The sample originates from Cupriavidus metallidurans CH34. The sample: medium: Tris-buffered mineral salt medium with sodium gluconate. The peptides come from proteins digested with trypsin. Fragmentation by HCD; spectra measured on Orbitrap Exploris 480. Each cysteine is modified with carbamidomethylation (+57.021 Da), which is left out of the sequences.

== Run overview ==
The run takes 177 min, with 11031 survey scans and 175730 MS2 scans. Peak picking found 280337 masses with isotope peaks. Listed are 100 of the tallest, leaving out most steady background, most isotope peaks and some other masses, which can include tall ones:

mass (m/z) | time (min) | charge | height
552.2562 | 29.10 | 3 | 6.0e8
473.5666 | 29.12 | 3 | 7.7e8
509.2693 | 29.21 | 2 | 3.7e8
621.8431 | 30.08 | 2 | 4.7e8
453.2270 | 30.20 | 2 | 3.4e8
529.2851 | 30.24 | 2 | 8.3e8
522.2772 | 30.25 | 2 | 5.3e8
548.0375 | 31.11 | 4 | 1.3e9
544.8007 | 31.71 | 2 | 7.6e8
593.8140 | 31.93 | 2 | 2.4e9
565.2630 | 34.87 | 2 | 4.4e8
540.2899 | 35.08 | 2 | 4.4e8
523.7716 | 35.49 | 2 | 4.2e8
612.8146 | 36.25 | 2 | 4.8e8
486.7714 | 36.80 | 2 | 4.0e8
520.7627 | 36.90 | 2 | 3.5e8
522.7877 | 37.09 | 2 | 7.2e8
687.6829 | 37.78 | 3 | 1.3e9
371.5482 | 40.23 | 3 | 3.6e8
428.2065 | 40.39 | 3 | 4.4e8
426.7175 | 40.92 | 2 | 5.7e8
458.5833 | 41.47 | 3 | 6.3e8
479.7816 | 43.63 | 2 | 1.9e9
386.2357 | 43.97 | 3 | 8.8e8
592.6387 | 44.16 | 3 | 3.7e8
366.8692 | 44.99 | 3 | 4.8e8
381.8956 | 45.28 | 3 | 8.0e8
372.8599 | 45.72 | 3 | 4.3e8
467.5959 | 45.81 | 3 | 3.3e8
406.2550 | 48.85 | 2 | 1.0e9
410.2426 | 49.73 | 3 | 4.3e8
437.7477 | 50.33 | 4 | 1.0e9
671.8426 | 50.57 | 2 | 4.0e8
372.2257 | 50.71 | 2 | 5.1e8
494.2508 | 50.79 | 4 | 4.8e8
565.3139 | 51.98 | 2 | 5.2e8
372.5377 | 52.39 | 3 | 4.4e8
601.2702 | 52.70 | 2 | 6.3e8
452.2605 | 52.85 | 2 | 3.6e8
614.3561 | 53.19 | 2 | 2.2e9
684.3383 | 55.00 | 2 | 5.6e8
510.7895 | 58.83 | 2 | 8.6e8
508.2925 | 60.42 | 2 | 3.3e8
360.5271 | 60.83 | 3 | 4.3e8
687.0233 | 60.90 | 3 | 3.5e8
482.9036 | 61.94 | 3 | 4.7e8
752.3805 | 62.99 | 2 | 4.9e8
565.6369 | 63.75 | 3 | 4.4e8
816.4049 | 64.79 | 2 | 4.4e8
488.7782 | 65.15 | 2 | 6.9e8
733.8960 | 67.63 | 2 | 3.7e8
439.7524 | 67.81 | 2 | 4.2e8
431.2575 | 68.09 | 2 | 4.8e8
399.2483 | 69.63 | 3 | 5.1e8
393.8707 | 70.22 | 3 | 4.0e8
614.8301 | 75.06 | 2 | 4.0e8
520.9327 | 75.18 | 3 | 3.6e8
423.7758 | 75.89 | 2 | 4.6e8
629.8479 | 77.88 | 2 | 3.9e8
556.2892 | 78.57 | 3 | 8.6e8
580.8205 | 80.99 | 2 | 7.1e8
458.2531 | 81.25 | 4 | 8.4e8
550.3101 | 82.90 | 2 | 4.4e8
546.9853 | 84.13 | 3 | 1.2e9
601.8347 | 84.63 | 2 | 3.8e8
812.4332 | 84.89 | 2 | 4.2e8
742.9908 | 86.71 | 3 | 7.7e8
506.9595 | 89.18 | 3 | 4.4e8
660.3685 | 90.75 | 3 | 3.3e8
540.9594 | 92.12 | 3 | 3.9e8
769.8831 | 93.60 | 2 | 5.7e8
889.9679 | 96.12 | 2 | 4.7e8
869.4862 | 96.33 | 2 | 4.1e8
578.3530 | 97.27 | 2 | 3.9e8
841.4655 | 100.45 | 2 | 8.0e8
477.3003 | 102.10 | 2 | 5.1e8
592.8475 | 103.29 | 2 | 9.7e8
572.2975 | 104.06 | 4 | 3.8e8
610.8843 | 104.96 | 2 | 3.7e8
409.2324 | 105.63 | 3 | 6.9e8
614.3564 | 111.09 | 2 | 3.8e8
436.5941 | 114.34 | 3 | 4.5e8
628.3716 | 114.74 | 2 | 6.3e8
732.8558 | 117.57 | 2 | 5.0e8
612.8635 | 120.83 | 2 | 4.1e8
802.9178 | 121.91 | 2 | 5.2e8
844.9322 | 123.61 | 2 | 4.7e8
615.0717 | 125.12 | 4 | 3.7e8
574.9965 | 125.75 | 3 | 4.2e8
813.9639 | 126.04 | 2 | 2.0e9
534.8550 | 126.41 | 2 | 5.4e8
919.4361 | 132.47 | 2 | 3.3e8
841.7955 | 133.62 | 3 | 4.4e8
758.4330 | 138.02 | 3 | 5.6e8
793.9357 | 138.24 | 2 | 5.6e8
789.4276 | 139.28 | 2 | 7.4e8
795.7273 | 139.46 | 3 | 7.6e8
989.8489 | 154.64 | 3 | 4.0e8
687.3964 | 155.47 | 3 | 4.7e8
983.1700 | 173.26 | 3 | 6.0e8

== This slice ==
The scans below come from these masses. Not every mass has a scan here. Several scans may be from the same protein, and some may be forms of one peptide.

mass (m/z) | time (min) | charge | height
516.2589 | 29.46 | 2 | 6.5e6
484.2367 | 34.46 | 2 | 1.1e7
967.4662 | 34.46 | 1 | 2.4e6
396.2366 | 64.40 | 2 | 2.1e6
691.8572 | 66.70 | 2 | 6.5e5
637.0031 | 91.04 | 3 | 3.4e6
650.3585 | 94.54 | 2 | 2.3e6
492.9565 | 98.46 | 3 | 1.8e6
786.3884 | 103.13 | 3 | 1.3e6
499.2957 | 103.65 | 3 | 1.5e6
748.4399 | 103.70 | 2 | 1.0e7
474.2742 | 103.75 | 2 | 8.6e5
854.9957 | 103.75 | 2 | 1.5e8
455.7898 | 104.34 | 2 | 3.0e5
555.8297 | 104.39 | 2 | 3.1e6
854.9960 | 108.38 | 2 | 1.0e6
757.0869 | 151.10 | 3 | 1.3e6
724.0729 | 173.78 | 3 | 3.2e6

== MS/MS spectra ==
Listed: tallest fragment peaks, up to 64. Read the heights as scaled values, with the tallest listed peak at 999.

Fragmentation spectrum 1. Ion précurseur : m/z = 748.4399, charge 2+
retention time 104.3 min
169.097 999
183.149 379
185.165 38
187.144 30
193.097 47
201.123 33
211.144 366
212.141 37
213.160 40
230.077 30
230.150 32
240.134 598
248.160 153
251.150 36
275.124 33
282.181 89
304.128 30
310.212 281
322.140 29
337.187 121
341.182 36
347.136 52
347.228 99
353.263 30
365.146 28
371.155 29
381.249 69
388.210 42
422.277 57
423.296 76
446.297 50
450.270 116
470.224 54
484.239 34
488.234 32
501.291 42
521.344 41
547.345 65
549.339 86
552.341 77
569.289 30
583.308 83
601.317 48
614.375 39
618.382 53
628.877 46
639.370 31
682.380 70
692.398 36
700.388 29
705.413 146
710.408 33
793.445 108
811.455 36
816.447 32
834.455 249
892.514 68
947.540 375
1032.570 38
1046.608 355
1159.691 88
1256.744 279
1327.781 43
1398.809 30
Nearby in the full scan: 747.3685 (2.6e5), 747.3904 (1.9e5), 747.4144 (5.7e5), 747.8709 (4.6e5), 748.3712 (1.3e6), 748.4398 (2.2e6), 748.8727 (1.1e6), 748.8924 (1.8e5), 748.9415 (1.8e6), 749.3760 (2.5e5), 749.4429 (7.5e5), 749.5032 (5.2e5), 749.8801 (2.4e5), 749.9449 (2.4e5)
Top hit: PAAPIVIESATVVTK (prob. 99%)
Source protein: Peptidyl-prolyl cis-trans isomerase (ppiA, Q1LPF7)
Marked peaks: 169.097 [b(2)], 240.134 [b(3)], 183.149 [int PI-CO], 947.540 [y(9)], 211.144 [int PI], 1046.608 [y(10)], 310.212 [int PIV], 1256.744 [y(12)], 834.455 [y(8)], 248.160 [y(2)], 705.413 [y(7)], 337.187 [b(4)], 450.270 [b(5)], 347.228 [y(3)], 282.181 [int API], 1159.691 [y(11)], 549.339 [b(6)], 552.341 [int PIVIE], 423.296 [int PIVI], 381.249 [int APIV], 547.345 [y(5)], 422.277 [a(5)], 618.382 [y(6)], 446.297 [y(4)], 628.877 [y(12)(2+)], 1327.781 [y(13)], 521.344 [a(6)], 213.160 [int IV], 1032.570 [b(11)-H2O], 185.165 [int IV-CO], 212.141 [a(3)], 201.123 [int TV], 230.150 [y(2)-H2O], 816.447 [y(8)-H2O], 639.370 [int PIVIES], 1398.809 [y(14)]

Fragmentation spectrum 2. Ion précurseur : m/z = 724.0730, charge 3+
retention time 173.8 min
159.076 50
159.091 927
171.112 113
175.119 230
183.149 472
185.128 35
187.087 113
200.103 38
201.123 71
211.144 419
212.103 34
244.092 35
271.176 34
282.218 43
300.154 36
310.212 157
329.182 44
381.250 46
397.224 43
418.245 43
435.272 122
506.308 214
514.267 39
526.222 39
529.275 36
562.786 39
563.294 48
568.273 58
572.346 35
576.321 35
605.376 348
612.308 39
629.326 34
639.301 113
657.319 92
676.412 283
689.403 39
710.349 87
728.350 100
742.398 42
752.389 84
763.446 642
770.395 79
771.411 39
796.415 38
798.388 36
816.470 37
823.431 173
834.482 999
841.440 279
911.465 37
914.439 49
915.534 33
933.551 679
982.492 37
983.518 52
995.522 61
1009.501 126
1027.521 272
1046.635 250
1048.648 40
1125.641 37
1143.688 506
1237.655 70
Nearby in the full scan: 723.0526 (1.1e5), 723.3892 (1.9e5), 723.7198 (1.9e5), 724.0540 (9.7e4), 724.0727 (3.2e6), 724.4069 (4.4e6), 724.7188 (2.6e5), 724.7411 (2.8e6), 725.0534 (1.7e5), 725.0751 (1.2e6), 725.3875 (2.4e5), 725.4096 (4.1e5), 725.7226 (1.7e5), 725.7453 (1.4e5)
Top hit: LGEGTGAALAWPLVASAVAFLR (prob. 99%)
Source protein: Nicotinate-nucleotide--dimethylbenzimidazole phosphoribosyltransferase (cobT, Q1LJL8)
Marked peaks: 834.482 [y(8)], 159.091 [Imm-W], 933.551 [y(9)], 763.446 [y(7)], 1143.688 [y(11)], 183.149 [int PL-CO], 211.144 [int PL], 605.376 [y(5)], 676.412 [y(6)], 841.440 [b(10)], 1027.521 [b(11)], 1046.635 [y(10)], 175.119 [y(1)], 506.308 [y(4)], 823.431 [b(10)-H2O], 310.212 [int PLV], 1009.501 [b(11)-H2O], 435.272 [y(3)], 171.112 [b(2)], 657.319 [b(8)], 752.389 [b(9)-H2O], 1237.655 [b(13)], 568.273 [b(7)-H2O], 159.076 [int GT], 381.250 [int PLVA], 329.182 [int VASA], 397.224 [int WPL], 418.245 [y(3)-NH3], 200.103 [int GAA], 816.470 [y(8)-H2O], 300.154 [b(3)], 572.346 [y(11)(2+)], 185.128 [int AL], 244.092 [int GEG], 271.176 [y(2)-NH3], 629.326 [a(8)], 915.534 [y(9)-H2O]

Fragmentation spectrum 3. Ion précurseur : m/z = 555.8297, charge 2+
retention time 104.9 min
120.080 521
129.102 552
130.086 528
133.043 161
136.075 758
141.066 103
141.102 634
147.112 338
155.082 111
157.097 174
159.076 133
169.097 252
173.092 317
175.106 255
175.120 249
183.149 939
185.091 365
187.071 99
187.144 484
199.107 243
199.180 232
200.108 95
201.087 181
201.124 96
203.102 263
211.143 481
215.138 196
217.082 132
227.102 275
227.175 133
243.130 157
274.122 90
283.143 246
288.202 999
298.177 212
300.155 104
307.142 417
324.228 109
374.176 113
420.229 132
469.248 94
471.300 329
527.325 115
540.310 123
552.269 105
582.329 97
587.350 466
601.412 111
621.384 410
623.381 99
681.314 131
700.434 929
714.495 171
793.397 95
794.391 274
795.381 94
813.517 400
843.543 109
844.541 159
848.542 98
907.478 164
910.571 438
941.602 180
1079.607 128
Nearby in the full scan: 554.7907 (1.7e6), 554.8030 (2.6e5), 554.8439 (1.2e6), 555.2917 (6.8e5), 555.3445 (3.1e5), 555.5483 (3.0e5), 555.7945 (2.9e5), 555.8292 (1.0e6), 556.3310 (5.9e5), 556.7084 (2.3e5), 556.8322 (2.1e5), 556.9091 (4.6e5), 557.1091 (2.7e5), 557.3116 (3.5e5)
Top hit: AEPLLALDLR (prob. 99%)
Source protein: Nicotinate-nucleotide--dimethylbenzimidazole phosphoribosyltransferase (cobT, Q1LJL8)
Marked peaks: 288.202 [y(2)], 700.434 [y(6)], 587.350 [y(5)], 910.571 [y(8)], 813.517 [y(7)], 173.092 [a(2)], 175.120 [y(1)], 201.087 [b(2)], 324.228 [int PLL], 300.155 [int ALD]

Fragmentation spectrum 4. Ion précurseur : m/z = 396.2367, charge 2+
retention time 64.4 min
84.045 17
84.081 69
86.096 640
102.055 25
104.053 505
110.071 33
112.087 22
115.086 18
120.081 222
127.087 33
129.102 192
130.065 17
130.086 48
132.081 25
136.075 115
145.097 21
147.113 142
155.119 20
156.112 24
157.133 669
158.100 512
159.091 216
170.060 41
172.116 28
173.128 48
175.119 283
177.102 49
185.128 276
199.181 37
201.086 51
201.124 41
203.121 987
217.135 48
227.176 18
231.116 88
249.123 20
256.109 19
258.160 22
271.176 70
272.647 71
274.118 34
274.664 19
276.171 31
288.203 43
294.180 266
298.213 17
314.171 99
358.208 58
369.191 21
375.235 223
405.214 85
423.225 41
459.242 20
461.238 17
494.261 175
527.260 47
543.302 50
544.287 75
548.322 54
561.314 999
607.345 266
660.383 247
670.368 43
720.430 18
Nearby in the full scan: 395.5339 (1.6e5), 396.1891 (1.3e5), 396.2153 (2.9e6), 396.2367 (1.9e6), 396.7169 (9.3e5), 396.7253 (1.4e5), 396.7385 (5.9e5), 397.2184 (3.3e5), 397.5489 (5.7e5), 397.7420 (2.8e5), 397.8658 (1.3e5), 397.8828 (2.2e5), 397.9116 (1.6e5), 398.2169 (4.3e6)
Top hit: ALLAEFK (prob. 99%)
Source protein: Nicotinate-nucleotide--dimethylbenzimidazole phosphoribosyltransferase (cobT, Q1LJL8)
Marked peaks: 157.133 [a(2)], 86.096 [Imm-L/I], 185.128 [b(2)], 294.180 [y(2)], 607.345 [y(5)], 120.081 [Imm-F], 129.102 [y(1)-H2O], 494.261 [y(4)], 147.113 [y(1)], 314.171 [int LAE], 405.214 [y(3)-H2O], 84.081 [Imm-K-NH3], 130.086 [y(1)-NH3], 423.225 [y(3)], 276.171 [y(2)-H2O], 102.055 [Imm-E], 720.430 [y(6)], 84.045 [Imm-E-H2O], 461.238 [int LAEF], 298.213 [b(3)]

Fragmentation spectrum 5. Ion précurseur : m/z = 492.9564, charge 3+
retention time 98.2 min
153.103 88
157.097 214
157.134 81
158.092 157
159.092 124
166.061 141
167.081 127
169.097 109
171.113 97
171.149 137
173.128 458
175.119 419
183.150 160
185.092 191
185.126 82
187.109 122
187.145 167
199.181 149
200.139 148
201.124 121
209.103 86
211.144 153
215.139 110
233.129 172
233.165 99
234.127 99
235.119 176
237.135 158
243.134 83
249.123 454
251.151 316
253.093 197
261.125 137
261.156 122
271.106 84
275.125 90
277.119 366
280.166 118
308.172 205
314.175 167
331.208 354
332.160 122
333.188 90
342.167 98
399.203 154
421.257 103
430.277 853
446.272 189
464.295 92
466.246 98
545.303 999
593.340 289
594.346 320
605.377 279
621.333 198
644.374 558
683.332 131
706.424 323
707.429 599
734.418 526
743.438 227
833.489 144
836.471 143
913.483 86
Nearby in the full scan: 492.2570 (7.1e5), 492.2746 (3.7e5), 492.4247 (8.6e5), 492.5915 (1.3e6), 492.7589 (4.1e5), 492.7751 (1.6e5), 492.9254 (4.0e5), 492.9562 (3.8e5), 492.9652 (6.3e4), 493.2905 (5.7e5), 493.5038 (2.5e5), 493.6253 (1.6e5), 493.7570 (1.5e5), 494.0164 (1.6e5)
Top hit: LHGLALEVVDVGVR (prob. 99%)
Source protein: Nicotinate-nucleotide--dimethylbenzimidazole phosphoribosyltransferase (cobT, Q1LJL8)
Marked peaks: 545.303 [y(5)], 430.277 [y(4)], 644.374 [y(6)], 734.418 [b(7)], 175.119 [y(1)], 331.208 [y(3)], 706.424 [a(7)], 251.151 [b(2)], 593.340 [b(12)-H2O(2+)], 605.377 [b(6)], 743.438 [y(7)], 157.097 [int VG], 308.172 [b(3)], 314.175 [y(6)-NH3(2+)], 158.092 [y(1)-NH3], 833.489 [b(8)], 215.139 [int LE-CO], 421.257 [b(4)], 171.113 [int GL], 243.134 [int LE]

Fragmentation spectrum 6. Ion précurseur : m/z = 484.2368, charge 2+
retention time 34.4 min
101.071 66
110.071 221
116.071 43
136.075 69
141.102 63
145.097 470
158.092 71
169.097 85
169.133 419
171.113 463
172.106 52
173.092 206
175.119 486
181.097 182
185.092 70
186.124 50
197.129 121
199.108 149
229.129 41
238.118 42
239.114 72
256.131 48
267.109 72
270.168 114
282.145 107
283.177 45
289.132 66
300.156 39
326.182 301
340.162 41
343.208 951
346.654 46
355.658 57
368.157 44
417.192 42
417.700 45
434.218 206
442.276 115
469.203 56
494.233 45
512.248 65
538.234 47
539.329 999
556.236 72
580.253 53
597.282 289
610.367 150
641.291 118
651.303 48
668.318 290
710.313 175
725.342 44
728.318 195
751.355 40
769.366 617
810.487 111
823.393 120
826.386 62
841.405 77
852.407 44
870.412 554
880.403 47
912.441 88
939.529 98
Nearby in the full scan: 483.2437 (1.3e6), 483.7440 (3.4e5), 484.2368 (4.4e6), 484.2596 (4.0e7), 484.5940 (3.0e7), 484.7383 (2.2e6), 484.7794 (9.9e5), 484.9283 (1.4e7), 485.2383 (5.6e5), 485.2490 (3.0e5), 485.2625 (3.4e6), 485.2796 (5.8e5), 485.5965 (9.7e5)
Top hit: PTTAYGAMR (prob. 99%)
Source protein: Peptidyl-prolyl cis-trans isomerase (ppiA, Q1LPF7)
Marked peaks: 769.366 [y(7)], 870.412 [y(8)], 175.119 [y(1)], 171.113 [a(2)], 668.318 [y(6)], 597.282 [y(5)], 434.218 [y(4)], 181.097 [b(2)-H2O], 199.108 [b(2)], 282.145 [b(3)-H2O], 158.092 [y(1)-NH3], 136.075 [Imm-Y], 289.132 [y(2)-NH3], 580.253 [y(5)-NH3], 852.407 [y(8)-H2O], 417.192 [y(4)-NH3], 751.355 [y(7)-H2O], 300.156 [b(3)]

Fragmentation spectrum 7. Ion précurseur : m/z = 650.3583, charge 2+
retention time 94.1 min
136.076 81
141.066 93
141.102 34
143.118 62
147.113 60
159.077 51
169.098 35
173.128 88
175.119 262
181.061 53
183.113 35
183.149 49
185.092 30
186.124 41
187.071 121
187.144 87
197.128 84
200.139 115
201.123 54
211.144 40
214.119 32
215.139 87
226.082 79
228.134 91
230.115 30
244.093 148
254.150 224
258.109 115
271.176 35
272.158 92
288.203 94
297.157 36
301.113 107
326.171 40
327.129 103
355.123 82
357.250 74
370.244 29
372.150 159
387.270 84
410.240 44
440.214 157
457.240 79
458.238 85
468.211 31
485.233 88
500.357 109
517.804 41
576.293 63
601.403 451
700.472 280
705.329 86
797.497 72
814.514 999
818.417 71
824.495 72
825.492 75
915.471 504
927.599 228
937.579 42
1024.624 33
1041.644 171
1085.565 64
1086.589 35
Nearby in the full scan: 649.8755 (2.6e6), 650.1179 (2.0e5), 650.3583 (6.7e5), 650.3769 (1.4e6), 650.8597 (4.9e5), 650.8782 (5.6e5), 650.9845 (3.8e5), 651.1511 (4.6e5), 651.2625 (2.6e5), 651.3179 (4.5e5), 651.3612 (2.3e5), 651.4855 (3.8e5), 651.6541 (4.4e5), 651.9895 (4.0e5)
Top hit: LTGLPLEACIGR (prob. 98%)
Source protein: Nicotinate-nucleotide--dimethylbenzimidazole phosphoribosyltransferase (cobT, Q1LJL8)
Marked peaks: 915.471 [y(8)], 175.119 [y(1)], 254.150 [b(3)-H2O], 272.158 [b(3)], 215.139 [b(2)], 187.144 [a(2)], 705.329 [y(6)], 458.238 [y(8)(2+)], 197.128 [b(2)-H2O], 818.417 [y(7)], 1085.565 [y(10)], 576.293 [y(5)]
Probable co-eluting peptide: AGENINVTLVLR [z=2] - 258.109 [b(3)], 288.203 [y(2)], 372.150 [b(4)], 387.270 [y(3)], 485.233 [b(5)], 500.357 [y(4)], 601.403 [y(5)], 700.472 [y(6)], 814.514 [y(7)], 927.599 [y(8)], 1041.644 [y(9)]

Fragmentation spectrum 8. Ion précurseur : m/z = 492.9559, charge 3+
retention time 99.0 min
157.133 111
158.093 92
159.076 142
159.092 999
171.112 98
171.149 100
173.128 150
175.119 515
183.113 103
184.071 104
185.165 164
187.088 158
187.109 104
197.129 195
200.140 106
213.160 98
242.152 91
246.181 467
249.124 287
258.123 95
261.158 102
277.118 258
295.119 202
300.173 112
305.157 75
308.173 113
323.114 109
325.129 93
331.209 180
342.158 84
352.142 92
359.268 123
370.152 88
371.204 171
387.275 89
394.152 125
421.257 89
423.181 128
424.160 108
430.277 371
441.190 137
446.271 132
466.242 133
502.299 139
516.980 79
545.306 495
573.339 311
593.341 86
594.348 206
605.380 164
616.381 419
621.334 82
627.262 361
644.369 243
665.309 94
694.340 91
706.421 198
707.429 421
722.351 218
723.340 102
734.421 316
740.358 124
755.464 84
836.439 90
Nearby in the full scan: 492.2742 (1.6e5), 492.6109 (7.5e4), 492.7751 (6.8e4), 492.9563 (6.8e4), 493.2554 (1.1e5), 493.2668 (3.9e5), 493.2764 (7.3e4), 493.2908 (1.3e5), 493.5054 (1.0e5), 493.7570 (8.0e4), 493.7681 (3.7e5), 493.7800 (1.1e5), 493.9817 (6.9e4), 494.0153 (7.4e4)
The same precursor as scan 5. Recurring here: scan 5's b(4), b(6), b(7), y(1), y(3), y(4), y(5) and y(6).
Top hit: LHGLALEVVDVGVR (prob. 99%)
Source protein: Nicotinate-nucleotide--dimethylbenzimidazole phosphoribosyltransferase (cobT, Q1LJL8)
Marked peaks: 175.119 [y(1)], 545.306 [y(5)], 430.277 [y(4)], 734.421 [b(7)], 644.369 [y(6)], 706.421 [a(7)], 331.209 [y(3)], 605.380 [b(6)], 308.173 [b(3)], 158.093 [y(1)-NH3], 242.152 [int GLA], 421.257 [b(4)], 593.341 [b(12)-H2O(2+)]

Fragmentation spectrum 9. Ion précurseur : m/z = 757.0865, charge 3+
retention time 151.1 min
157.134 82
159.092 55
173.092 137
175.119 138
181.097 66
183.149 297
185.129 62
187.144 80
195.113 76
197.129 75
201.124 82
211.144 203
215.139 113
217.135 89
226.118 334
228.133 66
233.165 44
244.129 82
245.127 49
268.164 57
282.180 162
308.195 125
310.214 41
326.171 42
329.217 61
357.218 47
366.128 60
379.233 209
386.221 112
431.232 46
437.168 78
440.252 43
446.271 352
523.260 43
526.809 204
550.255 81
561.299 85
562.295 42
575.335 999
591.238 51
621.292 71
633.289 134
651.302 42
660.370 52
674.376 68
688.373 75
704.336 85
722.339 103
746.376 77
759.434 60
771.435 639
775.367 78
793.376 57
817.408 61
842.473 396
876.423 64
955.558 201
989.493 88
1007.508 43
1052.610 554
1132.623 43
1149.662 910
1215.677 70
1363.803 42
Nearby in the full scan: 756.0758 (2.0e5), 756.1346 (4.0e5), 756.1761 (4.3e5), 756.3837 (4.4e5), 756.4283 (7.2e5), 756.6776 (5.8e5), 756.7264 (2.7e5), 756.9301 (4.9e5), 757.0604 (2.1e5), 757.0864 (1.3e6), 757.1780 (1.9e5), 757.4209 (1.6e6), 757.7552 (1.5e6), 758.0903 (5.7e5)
Top hit: ATAISDYALTLPPIAPLDASLR (prob. 99%)
Source protein: Nicotinate-nucleotide--dimethylbenzimidazole phosphoribosyltransferase (cobT, Q1LJL8)
Marked peaks: 575.335 [y(11)(2+)], 1149.662 [y(11)], 771.435 [y(7)], 1052.610 [y(10)], 842.473 [y(8)], 446.271 [y(4)], 226.118 [b(3)-H2O], 183.149 [int LP-CO], 379.233 [int PPIA], 526.809 [y(10)(2+)], 211.144 [int LP], 955.558 [y(9)], 282.180 [int PIA], 175.119 [y(1)], 173.092 [b(2)], 308.195 [int LPP], 215.139 [int LT], 386.221 [y(7)(2+)], 722.339 [b(7)], 989.493 [b(10)-H2O], 561.299 [y(5)], 157.134 [int AI-CO], 201.124 [int IS], 244.129 [b(3)], 187.144 [int LT-CO], 775.367 [b(8)-H2O], 437.168 [int SDYA], 195.113 [int PP], 197.129 [int LT-H2O], 185.129 [int AI], 329.217 [a(4)], 366.128 [int SDY], 793.376 [b(8)], 357.218 [b(4)], 1007.508 [b(10)], 1363.803 [y(13)], 326.171 [int PLD]

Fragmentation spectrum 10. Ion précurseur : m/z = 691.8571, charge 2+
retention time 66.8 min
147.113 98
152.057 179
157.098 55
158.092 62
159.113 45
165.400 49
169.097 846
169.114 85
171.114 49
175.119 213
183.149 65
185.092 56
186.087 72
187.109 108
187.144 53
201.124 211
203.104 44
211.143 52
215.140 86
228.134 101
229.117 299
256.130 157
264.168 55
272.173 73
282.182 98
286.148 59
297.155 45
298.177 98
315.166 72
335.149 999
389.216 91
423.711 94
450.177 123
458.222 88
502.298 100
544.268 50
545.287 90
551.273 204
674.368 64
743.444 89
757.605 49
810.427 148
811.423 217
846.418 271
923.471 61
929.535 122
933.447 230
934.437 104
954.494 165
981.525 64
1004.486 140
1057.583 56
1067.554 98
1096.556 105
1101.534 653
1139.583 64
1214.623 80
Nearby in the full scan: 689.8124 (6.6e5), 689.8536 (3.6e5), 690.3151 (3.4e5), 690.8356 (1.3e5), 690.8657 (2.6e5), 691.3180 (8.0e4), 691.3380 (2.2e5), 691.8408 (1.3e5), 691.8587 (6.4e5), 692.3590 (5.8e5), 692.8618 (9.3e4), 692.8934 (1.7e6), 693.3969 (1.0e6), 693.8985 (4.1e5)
Top hit: APLPASPSLVN(deam)CR (prob. 99%)
Source protein: Nicotinate-nucleotide--dimethylbenzimidazole phosphoribosyltransferase (cobT, Q1LJL8)
Marked peaks: 335.149 [y(2)], 169.097 [b(2)], 1101.534 [y(10)], 846.418 [y(7)], 933.447 [y(8)], 175.119 [y(1)], 201.124 [int SL], 551.273 [y(10)(2+)], 256.130 [int PAS], 1004.486 [y(9)], 450.177 [y(3)], 298.177 [int PSL], 282.182 [b(3)], 423.711 [y(7)(2+)], 458.222 [y(8)-H2O(2+)], 1214.623 [y(11)], 183.149 [int PL-CO], 158.092 [y(1)-NH3], 185.092 [int SP], 157.098 [int SP-CO], 264.168 [b(3)-H2O], 211.143 [int PL]

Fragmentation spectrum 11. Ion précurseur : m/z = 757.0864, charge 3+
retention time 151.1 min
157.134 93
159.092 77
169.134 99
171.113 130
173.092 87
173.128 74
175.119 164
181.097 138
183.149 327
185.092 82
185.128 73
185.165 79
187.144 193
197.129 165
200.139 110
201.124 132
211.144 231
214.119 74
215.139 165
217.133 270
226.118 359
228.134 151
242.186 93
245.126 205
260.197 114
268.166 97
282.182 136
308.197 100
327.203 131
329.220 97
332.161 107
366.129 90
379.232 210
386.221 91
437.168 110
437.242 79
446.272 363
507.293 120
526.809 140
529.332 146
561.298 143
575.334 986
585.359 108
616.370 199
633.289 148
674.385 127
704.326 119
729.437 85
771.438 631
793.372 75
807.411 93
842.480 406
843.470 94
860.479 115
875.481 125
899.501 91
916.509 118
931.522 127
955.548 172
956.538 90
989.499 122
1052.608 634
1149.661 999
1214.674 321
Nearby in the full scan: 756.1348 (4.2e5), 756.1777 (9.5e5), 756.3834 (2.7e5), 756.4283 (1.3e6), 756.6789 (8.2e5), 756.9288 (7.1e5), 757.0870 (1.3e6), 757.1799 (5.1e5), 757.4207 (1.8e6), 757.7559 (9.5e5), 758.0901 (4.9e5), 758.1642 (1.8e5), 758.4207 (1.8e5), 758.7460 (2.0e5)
Same precursor as scan 9 and at about the same time. The peaks in common include that scan's y(7), y(7)(2+), y(8), y(9), y(10), y(10)(2+), y(11) and y(11)(2+).
Top hit: ATAISDYALTLPPIAPLDASLR (prob. 99%)
Source protein: Nicotinate-nucleotide--dimethylbenzimidazole phosphoribosyltransferase (cobT, Q1LJL8)
Marked peaks: 1149.661 [y(11)], 575.334 [y(11)(2+)], 1052.608 [y(10)], 771.438 [y(7)], 842.480 [y(8)], 446.272 [y(4)], 226.118 [b(3)-H2O], 183.149 [int LP-CO], 211.144 [int LP], 379.232 [int PPIA], 955.548 [y(9)], 175.119 [y(1)], 561.298 [y(5)], 526.809 [y(10)(2+)], 282.182 [int PIA], 201.124 [int IS], 674.385 [y(6)], 989.499 [b(10)-H2O], 704.326 [b(7)-H2O], 437.168 [int SDYA], 308.197 [int LPP], 157.134 [int AI-CO], 386.221 [y(7)(2+)], 366.129 [int SDY], 173.092 [b(2)], 793.372 [b(8)], 173.128 [int IS-CO], 185.128 [int AI]
Probable co-eluting peptide: ITLKEPFSPFINVLAHPSAVMISPTALK [z=4] - 215.139 [b(2)], 260.197 [y(2)], 529.332 [y(5)], 585.359 [b(5)], 616.370 [y(6)], 916.509 [b(8)], 1214.674 [y(12)]

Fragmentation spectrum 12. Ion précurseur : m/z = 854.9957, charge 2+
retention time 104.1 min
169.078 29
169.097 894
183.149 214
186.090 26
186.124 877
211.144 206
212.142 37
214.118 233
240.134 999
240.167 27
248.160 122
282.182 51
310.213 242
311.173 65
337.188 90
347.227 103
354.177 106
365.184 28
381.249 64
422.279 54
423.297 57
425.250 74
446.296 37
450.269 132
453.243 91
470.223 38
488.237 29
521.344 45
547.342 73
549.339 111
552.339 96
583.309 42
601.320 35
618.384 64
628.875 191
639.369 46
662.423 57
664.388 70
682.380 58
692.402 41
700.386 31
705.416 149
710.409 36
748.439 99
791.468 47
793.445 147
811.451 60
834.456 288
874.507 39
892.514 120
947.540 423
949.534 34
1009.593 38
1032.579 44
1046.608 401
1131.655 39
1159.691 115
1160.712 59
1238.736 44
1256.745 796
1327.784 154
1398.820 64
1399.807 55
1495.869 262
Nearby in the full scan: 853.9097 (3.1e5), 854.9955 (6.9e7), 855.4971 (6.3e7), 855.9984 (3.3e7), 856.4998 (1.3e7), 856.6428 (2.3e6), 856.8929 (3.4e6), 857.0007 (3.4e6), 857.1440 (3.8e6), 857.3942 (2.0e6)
Against scan 1, this peptide measures about 213.11 Da heavier. Shared peaks include scan 1's y(8), y(9), y(10), y(11), y(12), y(12)(2+), y(13) and y(14). Shifted by that mass: scan 1's b(3) to 453.243 (b(5) here).
Top hit: NVPAAPIVIESATVVTK (prob. 99%)
Source protein: Peptidyl-prolyl cis-trans isomerase (ppiA, Q1LPF7)
Marked peaks: 240.134 [int PAA], 169.097 [int PA], 186.124 [a(2)], 1256.745 [y(12)], 947.540 [y(9)], 1046.608 [y(10)], 834.456 [y(8)], 1495.869 [y(15)], 310.213 [int PIV], 214.118 [b(2)], 183.149 [int PI-CO], 211.144 [int PI], 628.875 [y(12)(2+)], 1327.784 [y(13)], 705.416 [y(7)], 450.269 [int PAAPI], 248.160 [y(2)], 1159.691 [y(11)], 549.339 [int PAAPIV], 347.227 [y(3)], 748.439 [y(15)(2+)], 552.339 [int PIVIE], 453.243 [b(5)], 337.188 [int PAAP], 425.250 [a(5)], 547.342 [y(5)], 664.388 [y(13)(2+)], 311.173 [b(3)], 381.249 [int APIV], 1398.820 [y(14)], 618.384 [y(6)], 423.297 [int PIVI], 282.182 [int API], 639.369 [int PIVIES], 1238.736 [y(12)-H2O], 446.296 [y(4)], 365.184 [b(4)-NH3]

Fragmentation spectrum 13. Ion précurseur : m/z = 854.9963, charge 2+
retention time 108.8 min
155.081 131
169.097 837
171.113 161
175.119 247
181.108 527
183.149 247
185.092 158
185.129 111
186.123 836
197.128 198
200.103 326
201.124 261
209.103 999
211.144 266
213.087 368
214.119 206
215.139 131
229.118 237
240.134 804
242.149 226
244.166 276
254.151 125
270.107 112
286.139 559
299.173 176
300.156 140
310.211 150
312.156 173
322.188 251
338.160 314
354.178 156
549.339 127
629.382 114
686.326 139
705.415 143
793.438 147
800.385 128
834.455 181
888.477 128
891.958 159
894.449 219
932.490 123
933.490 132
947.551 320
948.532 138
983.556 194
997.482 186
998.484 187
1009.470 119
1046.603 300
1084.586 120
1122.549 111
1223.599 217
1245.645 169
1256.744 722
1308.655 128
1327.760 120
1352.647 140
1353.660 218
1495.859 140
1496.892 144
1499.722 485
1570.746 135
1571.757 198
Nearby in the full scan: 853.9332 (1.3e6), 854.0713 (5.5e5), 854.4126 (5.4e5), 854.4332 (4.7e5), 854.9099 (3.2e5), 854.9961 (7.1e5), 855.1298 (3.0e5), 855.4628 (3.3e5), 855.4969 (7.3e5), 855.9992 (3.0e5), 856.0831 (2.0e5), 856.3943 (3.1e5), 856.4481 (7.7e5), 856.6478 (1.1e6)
The same precursor as scan 12, but 5 min later. Shared peaks include scan 12's b(2), y(7), y(8), y(9), y(10), y(12), y(13) and y(15).
Top hit: NVPAAPIVIESATVVTK (prob. 90%)
Source protein: Peptidyl-prolyl cis-trans isomerase (ppiA, Q1LPF7)
Marked peaks: 186.123 [a(2)], 1256.744 [y(12)], 947.551 [y(9)], 1046.603 [y(10)], 214.119 [b(2)], 834.455 [y(8)], 705.415 [y(7)], 1495.859 [y(15)], 1327.760 [y(13)]

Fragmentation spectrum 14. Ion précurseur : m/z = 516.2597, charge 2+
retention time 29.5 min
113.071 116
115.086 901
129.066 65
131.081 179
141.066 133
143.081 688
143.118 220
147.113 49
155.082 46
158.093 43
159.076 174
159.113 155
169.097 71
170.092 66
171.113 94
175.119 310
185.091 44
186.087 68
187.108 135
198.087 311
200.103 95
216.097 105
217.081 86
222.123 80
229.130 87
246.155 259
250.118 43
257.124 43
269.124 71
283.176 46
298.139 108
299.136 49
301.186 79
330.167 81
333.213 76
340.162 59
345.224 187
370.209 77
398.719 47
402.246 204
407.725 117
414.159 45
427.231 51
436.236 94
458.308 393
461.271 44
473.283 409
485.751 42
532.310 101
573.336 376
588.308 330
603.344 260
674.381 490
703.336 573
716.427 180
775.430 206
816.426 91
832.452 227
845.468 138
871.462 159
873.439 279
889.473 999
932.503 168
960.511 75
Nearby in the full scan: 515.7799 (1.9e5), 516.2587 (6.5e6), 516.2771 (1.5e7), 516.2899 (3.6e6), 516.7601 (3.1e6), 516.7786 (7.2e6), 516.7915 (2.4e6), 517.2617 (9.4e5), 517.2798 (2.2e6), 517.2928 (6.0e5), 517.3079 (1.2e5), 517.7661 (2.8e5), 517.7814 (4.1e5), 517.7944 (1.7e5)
Top hit: GTGLDDAGVAR (prob. 99%)
Source protein: Nicotinate-nucleotide--dimethylbenzimidazole phosphoribosyltransferase (cobT, Q1LJL8)
Marked peaks: 703.336 [y(7)], 473.283 [y(5)], 588.308 [y(6)], 198.087 [b(3)-H2O], 175.119 [y(1)], 873.439 [y(9)], 246.155 [y(2)], 402.246 [y(4)], 345.224 [y(3)], 131.081 [a(2)], 159.076 [b(2)], 141.066 [b(2)-H2O], 216.097 [b(3)], 816.426 [y(8)], 229.130 [y(2)-NH3], 158.093 [y(1)-NH3]
Probable co-eluting peptide: VSELAAQSVK [z=2] - 147.113 [y(1)], 187.108 [b(2)], 333.213 [y(3)], 461.271 [y(4)], 532.310 [y(5)], 603.344 [y(6)], 716.427 [y(7)], 845.468 [y(8)], 932.503 [y(9)]

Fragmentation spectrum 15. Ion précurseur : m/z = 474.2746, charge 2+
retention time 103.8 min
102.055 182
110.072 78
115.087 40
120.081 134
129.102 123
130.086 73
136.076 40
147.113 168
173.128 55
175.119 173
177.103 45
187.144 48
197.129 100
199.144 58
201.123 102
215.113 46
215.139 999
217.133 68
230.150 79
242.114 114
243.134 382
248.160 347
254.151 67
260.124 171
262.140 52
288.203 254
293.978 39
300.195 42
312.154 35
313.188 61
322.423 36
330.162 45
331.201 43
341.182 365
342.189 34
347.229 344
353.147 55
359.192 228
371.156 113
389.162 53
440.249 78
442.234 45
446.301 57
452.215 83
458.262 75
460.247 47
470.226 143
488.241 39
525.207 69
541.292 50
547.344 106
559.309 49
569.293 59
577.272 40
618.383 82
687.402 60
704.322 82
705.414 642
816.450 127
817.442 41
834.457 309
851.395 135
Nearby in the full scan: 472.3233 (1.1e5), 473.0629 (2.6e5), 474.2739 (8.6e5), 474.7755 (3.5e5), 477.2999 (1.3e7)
Compared with scan 1, this peptide measures about 548.33 Da lighter. The peaks in common include that scan's y(2), y(3), y(4), y(5), y(6), y(7) and y(8).
Top hit: IESATVVTK (prob. 99%)
Source protein: Peptidyl-prolyl cis-trans isomerase (ppiA, Q1LPF7)
Marked peaks: 215.139 [a(2)], 705.414 [y(7)], 243.134 [b(2)], 248.160 [y(2)], 347.229 [y(3)], 834.457 [y(8)], 359.192 [int SATV], 102.055 [Imm-E], 260.124 [int SAT], 147.113 [y(1)], 816.450 [y(8)-H2O], 129.102 [y(1)-H2O], 242.114 [int SAT-H2O], 547.344 [y(5)], 201.123 [int TV], 618.383 [y(6)], 230.150 [y(2)-H2O], 130.086 [y(1)-NH3], 687.402 [y(7)-H2O], 199.144 [int VV], 446.301 [y(4)], 173.128 [int TV-CO], 330.162 [b(3)], 312.154 [b(3)-H2O]

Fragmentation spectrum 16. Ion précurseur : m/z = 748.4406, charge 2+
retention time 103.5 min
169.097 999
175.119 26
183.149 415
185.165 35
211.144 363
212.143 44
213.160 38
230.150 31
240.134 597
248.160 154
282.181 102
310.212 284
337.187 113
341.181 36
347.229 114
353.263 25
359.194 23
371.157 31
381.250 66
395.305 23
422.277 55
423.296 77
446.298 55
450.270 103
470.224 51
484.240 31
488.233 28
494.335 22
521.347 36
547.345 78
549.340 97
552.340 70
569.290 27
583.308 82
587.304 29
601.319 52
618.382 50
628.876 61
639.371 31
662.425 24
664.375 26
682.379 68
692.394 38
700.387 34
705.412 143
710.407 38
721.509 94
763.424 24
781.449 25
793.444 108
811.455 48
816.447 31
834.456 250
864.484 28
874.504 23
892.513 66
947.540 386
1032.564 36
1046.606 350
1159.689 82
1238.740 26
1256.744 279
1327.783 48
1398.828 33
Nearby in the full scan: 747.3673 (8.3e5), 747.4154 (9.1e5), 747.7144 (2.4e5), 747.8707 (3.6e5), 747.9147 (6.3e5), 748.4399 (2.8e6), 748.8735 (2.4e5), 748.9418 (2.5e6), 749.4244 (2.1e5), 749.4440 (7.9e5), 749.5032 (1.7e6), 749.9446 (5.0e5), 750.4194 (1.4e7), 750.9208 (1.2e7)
The same precursor as scan 1. Recurring here: scan 1's y(8), y(9), y(10), y(11), y(12), y(12)(2+), y(13) and y(14).
Top hit: PAAPIVIESATVVTK (prob. 99%)
Source protein: Peptidyl-prolyl cis-trans isomerase (ppiA, Q1LPF7)
Marked peaks: 169.097 [b(2)], 240.134 [b(3)], 183.149 [int PI-CO], 947.540 [y(9)], 211.144 [int PI], 1046.606 [y(10)], 310.212 [int PIV], 1256.744 [y(12)], 834.456 [y(8)], 248.160 [y(2)], 705.412 [y(7)], 347.229 [y(3)], 337.187 [b(4)], 450.270 [b(5)], 282.181 [int API], 549.340 [b(6)], 1159.689 [y(11)], 547.345 [y(5)], 423.296 [int PIVI], 552.340 [int PIVIE], 381.250 [int APIV], 628.876 [y(12)(2+)], 446.298 [y(4)], 422.277 [a(5)], 618.382 [y(6)], 1327.783 [y(13)], 213.160 [int IV], 1032.564 [b(11)-H2O], 521.347 [a(6)], 185.165 [int IV-CO], 1398.828 [y(14)], 816.447 [y(8)-H2O], 639.371 [int PIVIES], 230.150 [y(2)-H2O], 1238.740 [y(12)-H2O], 662.425 [b(7)], 359.194 [int SATV]

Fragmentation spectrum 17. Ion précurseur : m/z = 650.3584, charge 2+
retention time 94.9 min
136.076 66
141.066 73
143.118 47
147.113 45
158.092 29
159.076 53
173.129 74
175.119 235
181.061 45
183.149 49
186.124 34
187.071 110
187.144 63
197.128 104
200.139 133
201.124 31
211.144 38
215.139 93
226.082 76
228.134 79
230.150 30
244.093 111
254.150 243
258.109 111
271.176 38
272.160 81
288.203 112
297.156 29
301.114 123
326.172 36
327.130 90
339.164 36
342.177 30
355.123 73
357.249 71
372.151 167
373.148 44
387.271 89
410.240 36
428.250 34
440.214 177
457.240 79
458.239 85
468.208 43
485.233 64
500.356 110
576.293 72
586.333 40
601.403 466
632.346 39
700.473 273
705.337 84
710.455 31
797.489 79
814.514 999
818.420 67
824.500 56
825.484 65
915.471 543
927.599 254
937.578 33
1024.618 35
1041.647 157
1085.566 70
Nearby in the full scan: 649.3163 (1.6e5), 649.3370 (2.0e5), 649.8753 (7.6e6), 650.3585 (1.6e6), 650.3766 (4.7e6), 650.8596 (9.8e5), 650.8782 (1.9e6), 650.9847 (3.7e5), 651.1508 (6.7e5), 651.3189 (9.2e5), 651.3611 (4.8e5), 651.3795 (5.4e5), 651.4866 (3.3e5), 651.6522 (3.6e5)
Same precursor as scan 7. Recurring here: scan 7's b(3), y(1), y(5), y(6), y(7), y(8), y(8)(2+) and y(10).
Top hit: LTGLPLEACIGR (prob. 98%)
Source protein: Nicotinate-nucleotide--dimethylbenzimidazole phosphoribosyltransferase (cobT, Q1LJL8)
Marked peaks: 915.471 [y(8)], 254.150 [b(3)-H2O], 175.119 [y(1)], 197.128 [b(2)-H2O], 215.139 [b(2)], 458.239 [y(8)(2+)], 705.337 [y(6)], 272.160 [b(3)], 576.293 [y(5)], 1085.566 [y(10)], 818.420 [y(7)], 187.144 [a(2)], 158.092 [y(1)-NH3]
Probable co-eluting peptide: AGENINVTLVLR [z=2] - 258.109 [b(3)], 288.203 [y(2)], 372.151 [b(4)], 387.271 [y(3)], 485.233 [b(5)], 500.356 [y(4)], 601.403 [y(5)], 700.473 [y(6)], 814.514 [y(7)], 927.599 [y(8)], 1041.647 [y(9)]

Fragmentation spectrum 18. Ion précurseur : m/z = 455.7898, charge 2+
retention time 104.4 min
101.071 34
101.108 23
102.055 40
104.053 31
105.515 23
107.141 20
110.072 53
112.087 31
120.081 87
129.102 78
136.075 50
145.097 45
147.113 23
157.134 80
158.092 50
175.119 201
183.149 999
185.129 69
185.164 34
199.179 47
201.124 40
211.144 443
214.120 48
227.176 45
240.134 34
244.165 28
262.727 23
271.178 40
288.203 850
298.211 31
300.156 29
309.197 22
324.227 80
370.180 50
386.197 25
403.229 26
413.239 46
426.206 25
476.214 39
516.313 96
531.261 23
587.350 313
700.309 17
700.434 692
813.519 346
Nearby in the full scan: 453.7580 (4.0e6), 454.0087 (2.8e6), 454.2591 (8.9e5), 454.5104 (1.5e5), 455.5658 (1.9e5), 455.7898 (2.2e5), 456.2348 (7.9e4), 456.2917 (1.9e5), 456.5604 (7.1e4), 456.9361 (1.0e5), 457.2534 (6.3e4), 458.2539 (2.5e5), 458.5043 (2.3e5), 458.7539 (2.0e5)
Relative to scan 3, the neutral mass is about 200.08 Da lighter. The peaks in common include that scan's y(1), y(2), y(5), y(6) and y(7).
Top hit: PLLALDLR (prob. 99%)
Source protein: Nicotinate-nucleotide--dimethylbenzimidazole phosphoribosyltransferase (cobT, Q1LJL8)
Marked peaks: 183.149 [a(2)], 288.203 [y(2)], 700.434 [y(6)], 211.144 [b(2)], 813.519 [y(7)], 587.350 [y(5)], 175.119 [y(1)], 516.313 [y(4)], 157.134 [int LA-CO], 324.227 [b(3)], 185.129 [int LA], 158.092 [y(1)-NH3], 199.179 [int LL-CO], 413.239 [int LALD], 227.176 [int LL], 271.178 [y(2)-NH3], 298.211 [int LLA], 112.087 [Imm-R-NH3], 300.156 [int ALD], 403.229 [y(3)]

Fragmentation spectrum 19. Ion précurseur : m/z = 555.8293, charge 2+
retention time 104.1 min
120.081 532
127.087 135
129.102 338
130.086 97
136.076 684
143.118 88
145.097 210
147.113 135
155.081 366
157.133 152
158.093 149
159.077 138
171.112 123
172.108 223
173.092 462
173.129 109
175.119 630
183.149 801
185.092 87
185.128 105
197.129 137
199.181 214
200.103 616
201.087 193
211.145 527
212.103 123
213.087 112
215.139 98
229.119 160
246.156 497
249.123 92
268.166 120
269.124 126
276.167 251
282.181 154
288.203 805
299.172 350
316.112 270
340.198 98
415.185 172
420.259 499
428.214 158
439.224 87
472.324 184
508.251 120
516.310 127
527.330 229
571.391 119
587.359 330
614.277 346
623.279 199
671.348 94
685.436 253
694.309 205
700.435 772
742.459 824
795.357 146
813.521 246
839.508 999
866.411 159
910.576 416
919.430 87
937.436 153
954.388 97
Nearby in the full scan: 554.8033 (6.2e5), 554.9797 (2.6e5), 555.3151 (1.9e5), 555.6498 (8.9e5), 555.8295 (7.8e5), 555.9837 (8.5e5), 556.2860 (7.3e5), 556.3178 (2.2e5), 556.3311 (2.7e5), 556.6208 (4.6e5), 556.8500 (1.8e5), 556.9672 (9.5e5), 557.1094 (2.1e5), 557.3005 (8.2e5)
Same precursor as scan 3. Shared peaks include that scan's b(2), y(1), y(2), y(6), y(7) and y(8).
Top hit: AEPLLALDLR (prob. 99%)
Source protein: Nicotinate-nucleotide--dimethylbenzimidazole phosphoribosyltransferase (cobT, Q1LJL8)
Marked peaks: 288.203 [y(2)], 700.435 [y(6)], 175.119 [y(1)], 173.092 [a(2)], 910.576 [y(8)], 813.521 [y(7)], 201.087 [b(2)], 158.093 [y(1)-NH3], 516.310 [y(4)]

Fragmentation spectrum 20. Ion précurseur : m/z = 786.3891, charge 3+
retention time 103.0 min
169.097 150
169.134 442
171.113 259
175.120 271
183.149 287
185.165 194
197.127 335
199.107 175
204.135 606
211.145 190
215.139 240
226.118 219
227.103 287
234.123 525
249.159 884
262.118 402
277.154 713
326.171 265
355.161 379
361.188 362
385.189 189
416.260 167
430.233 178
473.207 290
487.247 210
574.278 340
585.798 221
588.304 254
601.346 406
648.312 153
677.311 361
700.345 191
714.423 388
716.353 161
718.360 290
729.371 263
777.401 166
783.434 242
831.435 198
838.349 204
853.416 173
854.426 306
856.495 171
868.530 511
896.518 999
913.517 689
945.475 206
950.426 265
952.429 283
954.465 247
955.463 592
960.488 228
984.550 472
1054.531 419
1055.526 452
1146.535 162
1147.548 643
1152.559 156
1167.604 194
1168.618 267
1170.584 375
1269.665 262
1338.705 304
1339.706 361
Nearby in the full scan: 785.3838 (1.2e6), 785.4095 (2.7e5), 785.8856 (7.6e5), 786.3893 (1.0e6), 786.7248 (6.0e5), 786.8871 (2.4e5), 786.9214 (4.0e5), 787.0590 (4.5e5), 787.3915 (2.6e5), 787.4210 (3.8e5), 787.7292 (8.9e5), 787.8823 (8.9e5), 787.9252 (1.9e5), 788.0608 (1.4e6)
Top hit: NFVEEPAMTPEQAGAAINAGIAR (prob. 90%)
Source protein: Nicotinate-nucleotide--dimethylbenzimidazole phosphoribosyltransferase (cobT, Q1LJL8)
Marked peaks: 913.517 [y(10)], 234.123 [a(2)], 984.550 [y(11)], 601.346 [y(6)], 262.118 [b(2)], 714.423 [y(7)], 355.161 [int PEQ], 361.188 [b(3)], 1339.706 [y(14) M+1], 1338.705 [y(14)], 473.207 [b(4)-NH3], 175.120 [y(1)], 856.495 [y(9)], 416.260 [y(4)], 777.401 [y(16)-NH3(2+)]

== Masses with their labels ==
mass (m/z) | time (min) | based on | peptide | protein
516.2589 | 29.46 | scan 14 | GTGLDDAGVAR | cobT
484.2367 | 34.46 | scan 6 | PTTAYGAMR | ppiA
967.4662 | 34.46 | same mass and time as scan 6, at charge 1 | PTTAYGAMR | ppiA
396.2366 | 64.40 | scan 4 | ALLAEFK | cobT
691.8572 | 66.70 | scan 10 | APLPASPSLVN(deam)CR | cobT
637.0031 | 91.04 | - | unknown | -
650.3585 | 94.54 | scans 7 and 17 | LTGLPLEACIGR | cobT
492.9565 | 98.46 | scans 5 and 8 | LHGLALEVVDVGVR | cobT
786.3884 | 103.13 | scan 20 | NFVEEPAMTPEQAGAAINAGIAR | cobT
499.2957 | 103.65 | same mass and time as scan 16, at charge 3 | PAAPIVIESATVVTK | ppiA
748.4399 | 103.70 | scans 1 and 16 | PAAPIVIESATVVTK | ppiA
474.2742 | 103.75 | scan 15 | IESATVVTK | ppiA
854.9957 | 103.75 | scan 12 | NVPAAPIVIESATVVTK | ppiA
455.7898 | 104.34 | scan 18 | PLLALDLR | cobT
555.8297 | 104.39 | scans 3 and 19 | AEPLLALDLR | cobT
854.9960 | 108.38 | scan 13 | NVPAAPIVIESATVVTK | ppiA
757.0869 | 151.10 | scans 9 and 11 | ATAISDYALTLPPIAPLDASLR | cobT
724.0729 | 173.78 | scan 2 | LGEGTGAALAWPLVASAVAFLR | cobT

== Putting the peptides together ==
- Scans 1, 6, 12, 13, 15 and 16: 4 peptides of Peptidyl-prolyl cis-trans isomerase (ppiA, Q1LPF7). These scans cover residues 177-202 of its 202 residues.
- Scans 2, 3, 4, 5, 7, 8, 9, 10, 11, 14, 17, 18, 19 and 20: 10 peptides of Nicotinate-nucleotide--dimethylbenzimidazole phosphoribosyltransferase (cobT, Q1LJL8). These scans cover residues 2-23, 108-134, 141-163, 195-217 and 302-340 of its 356 residues.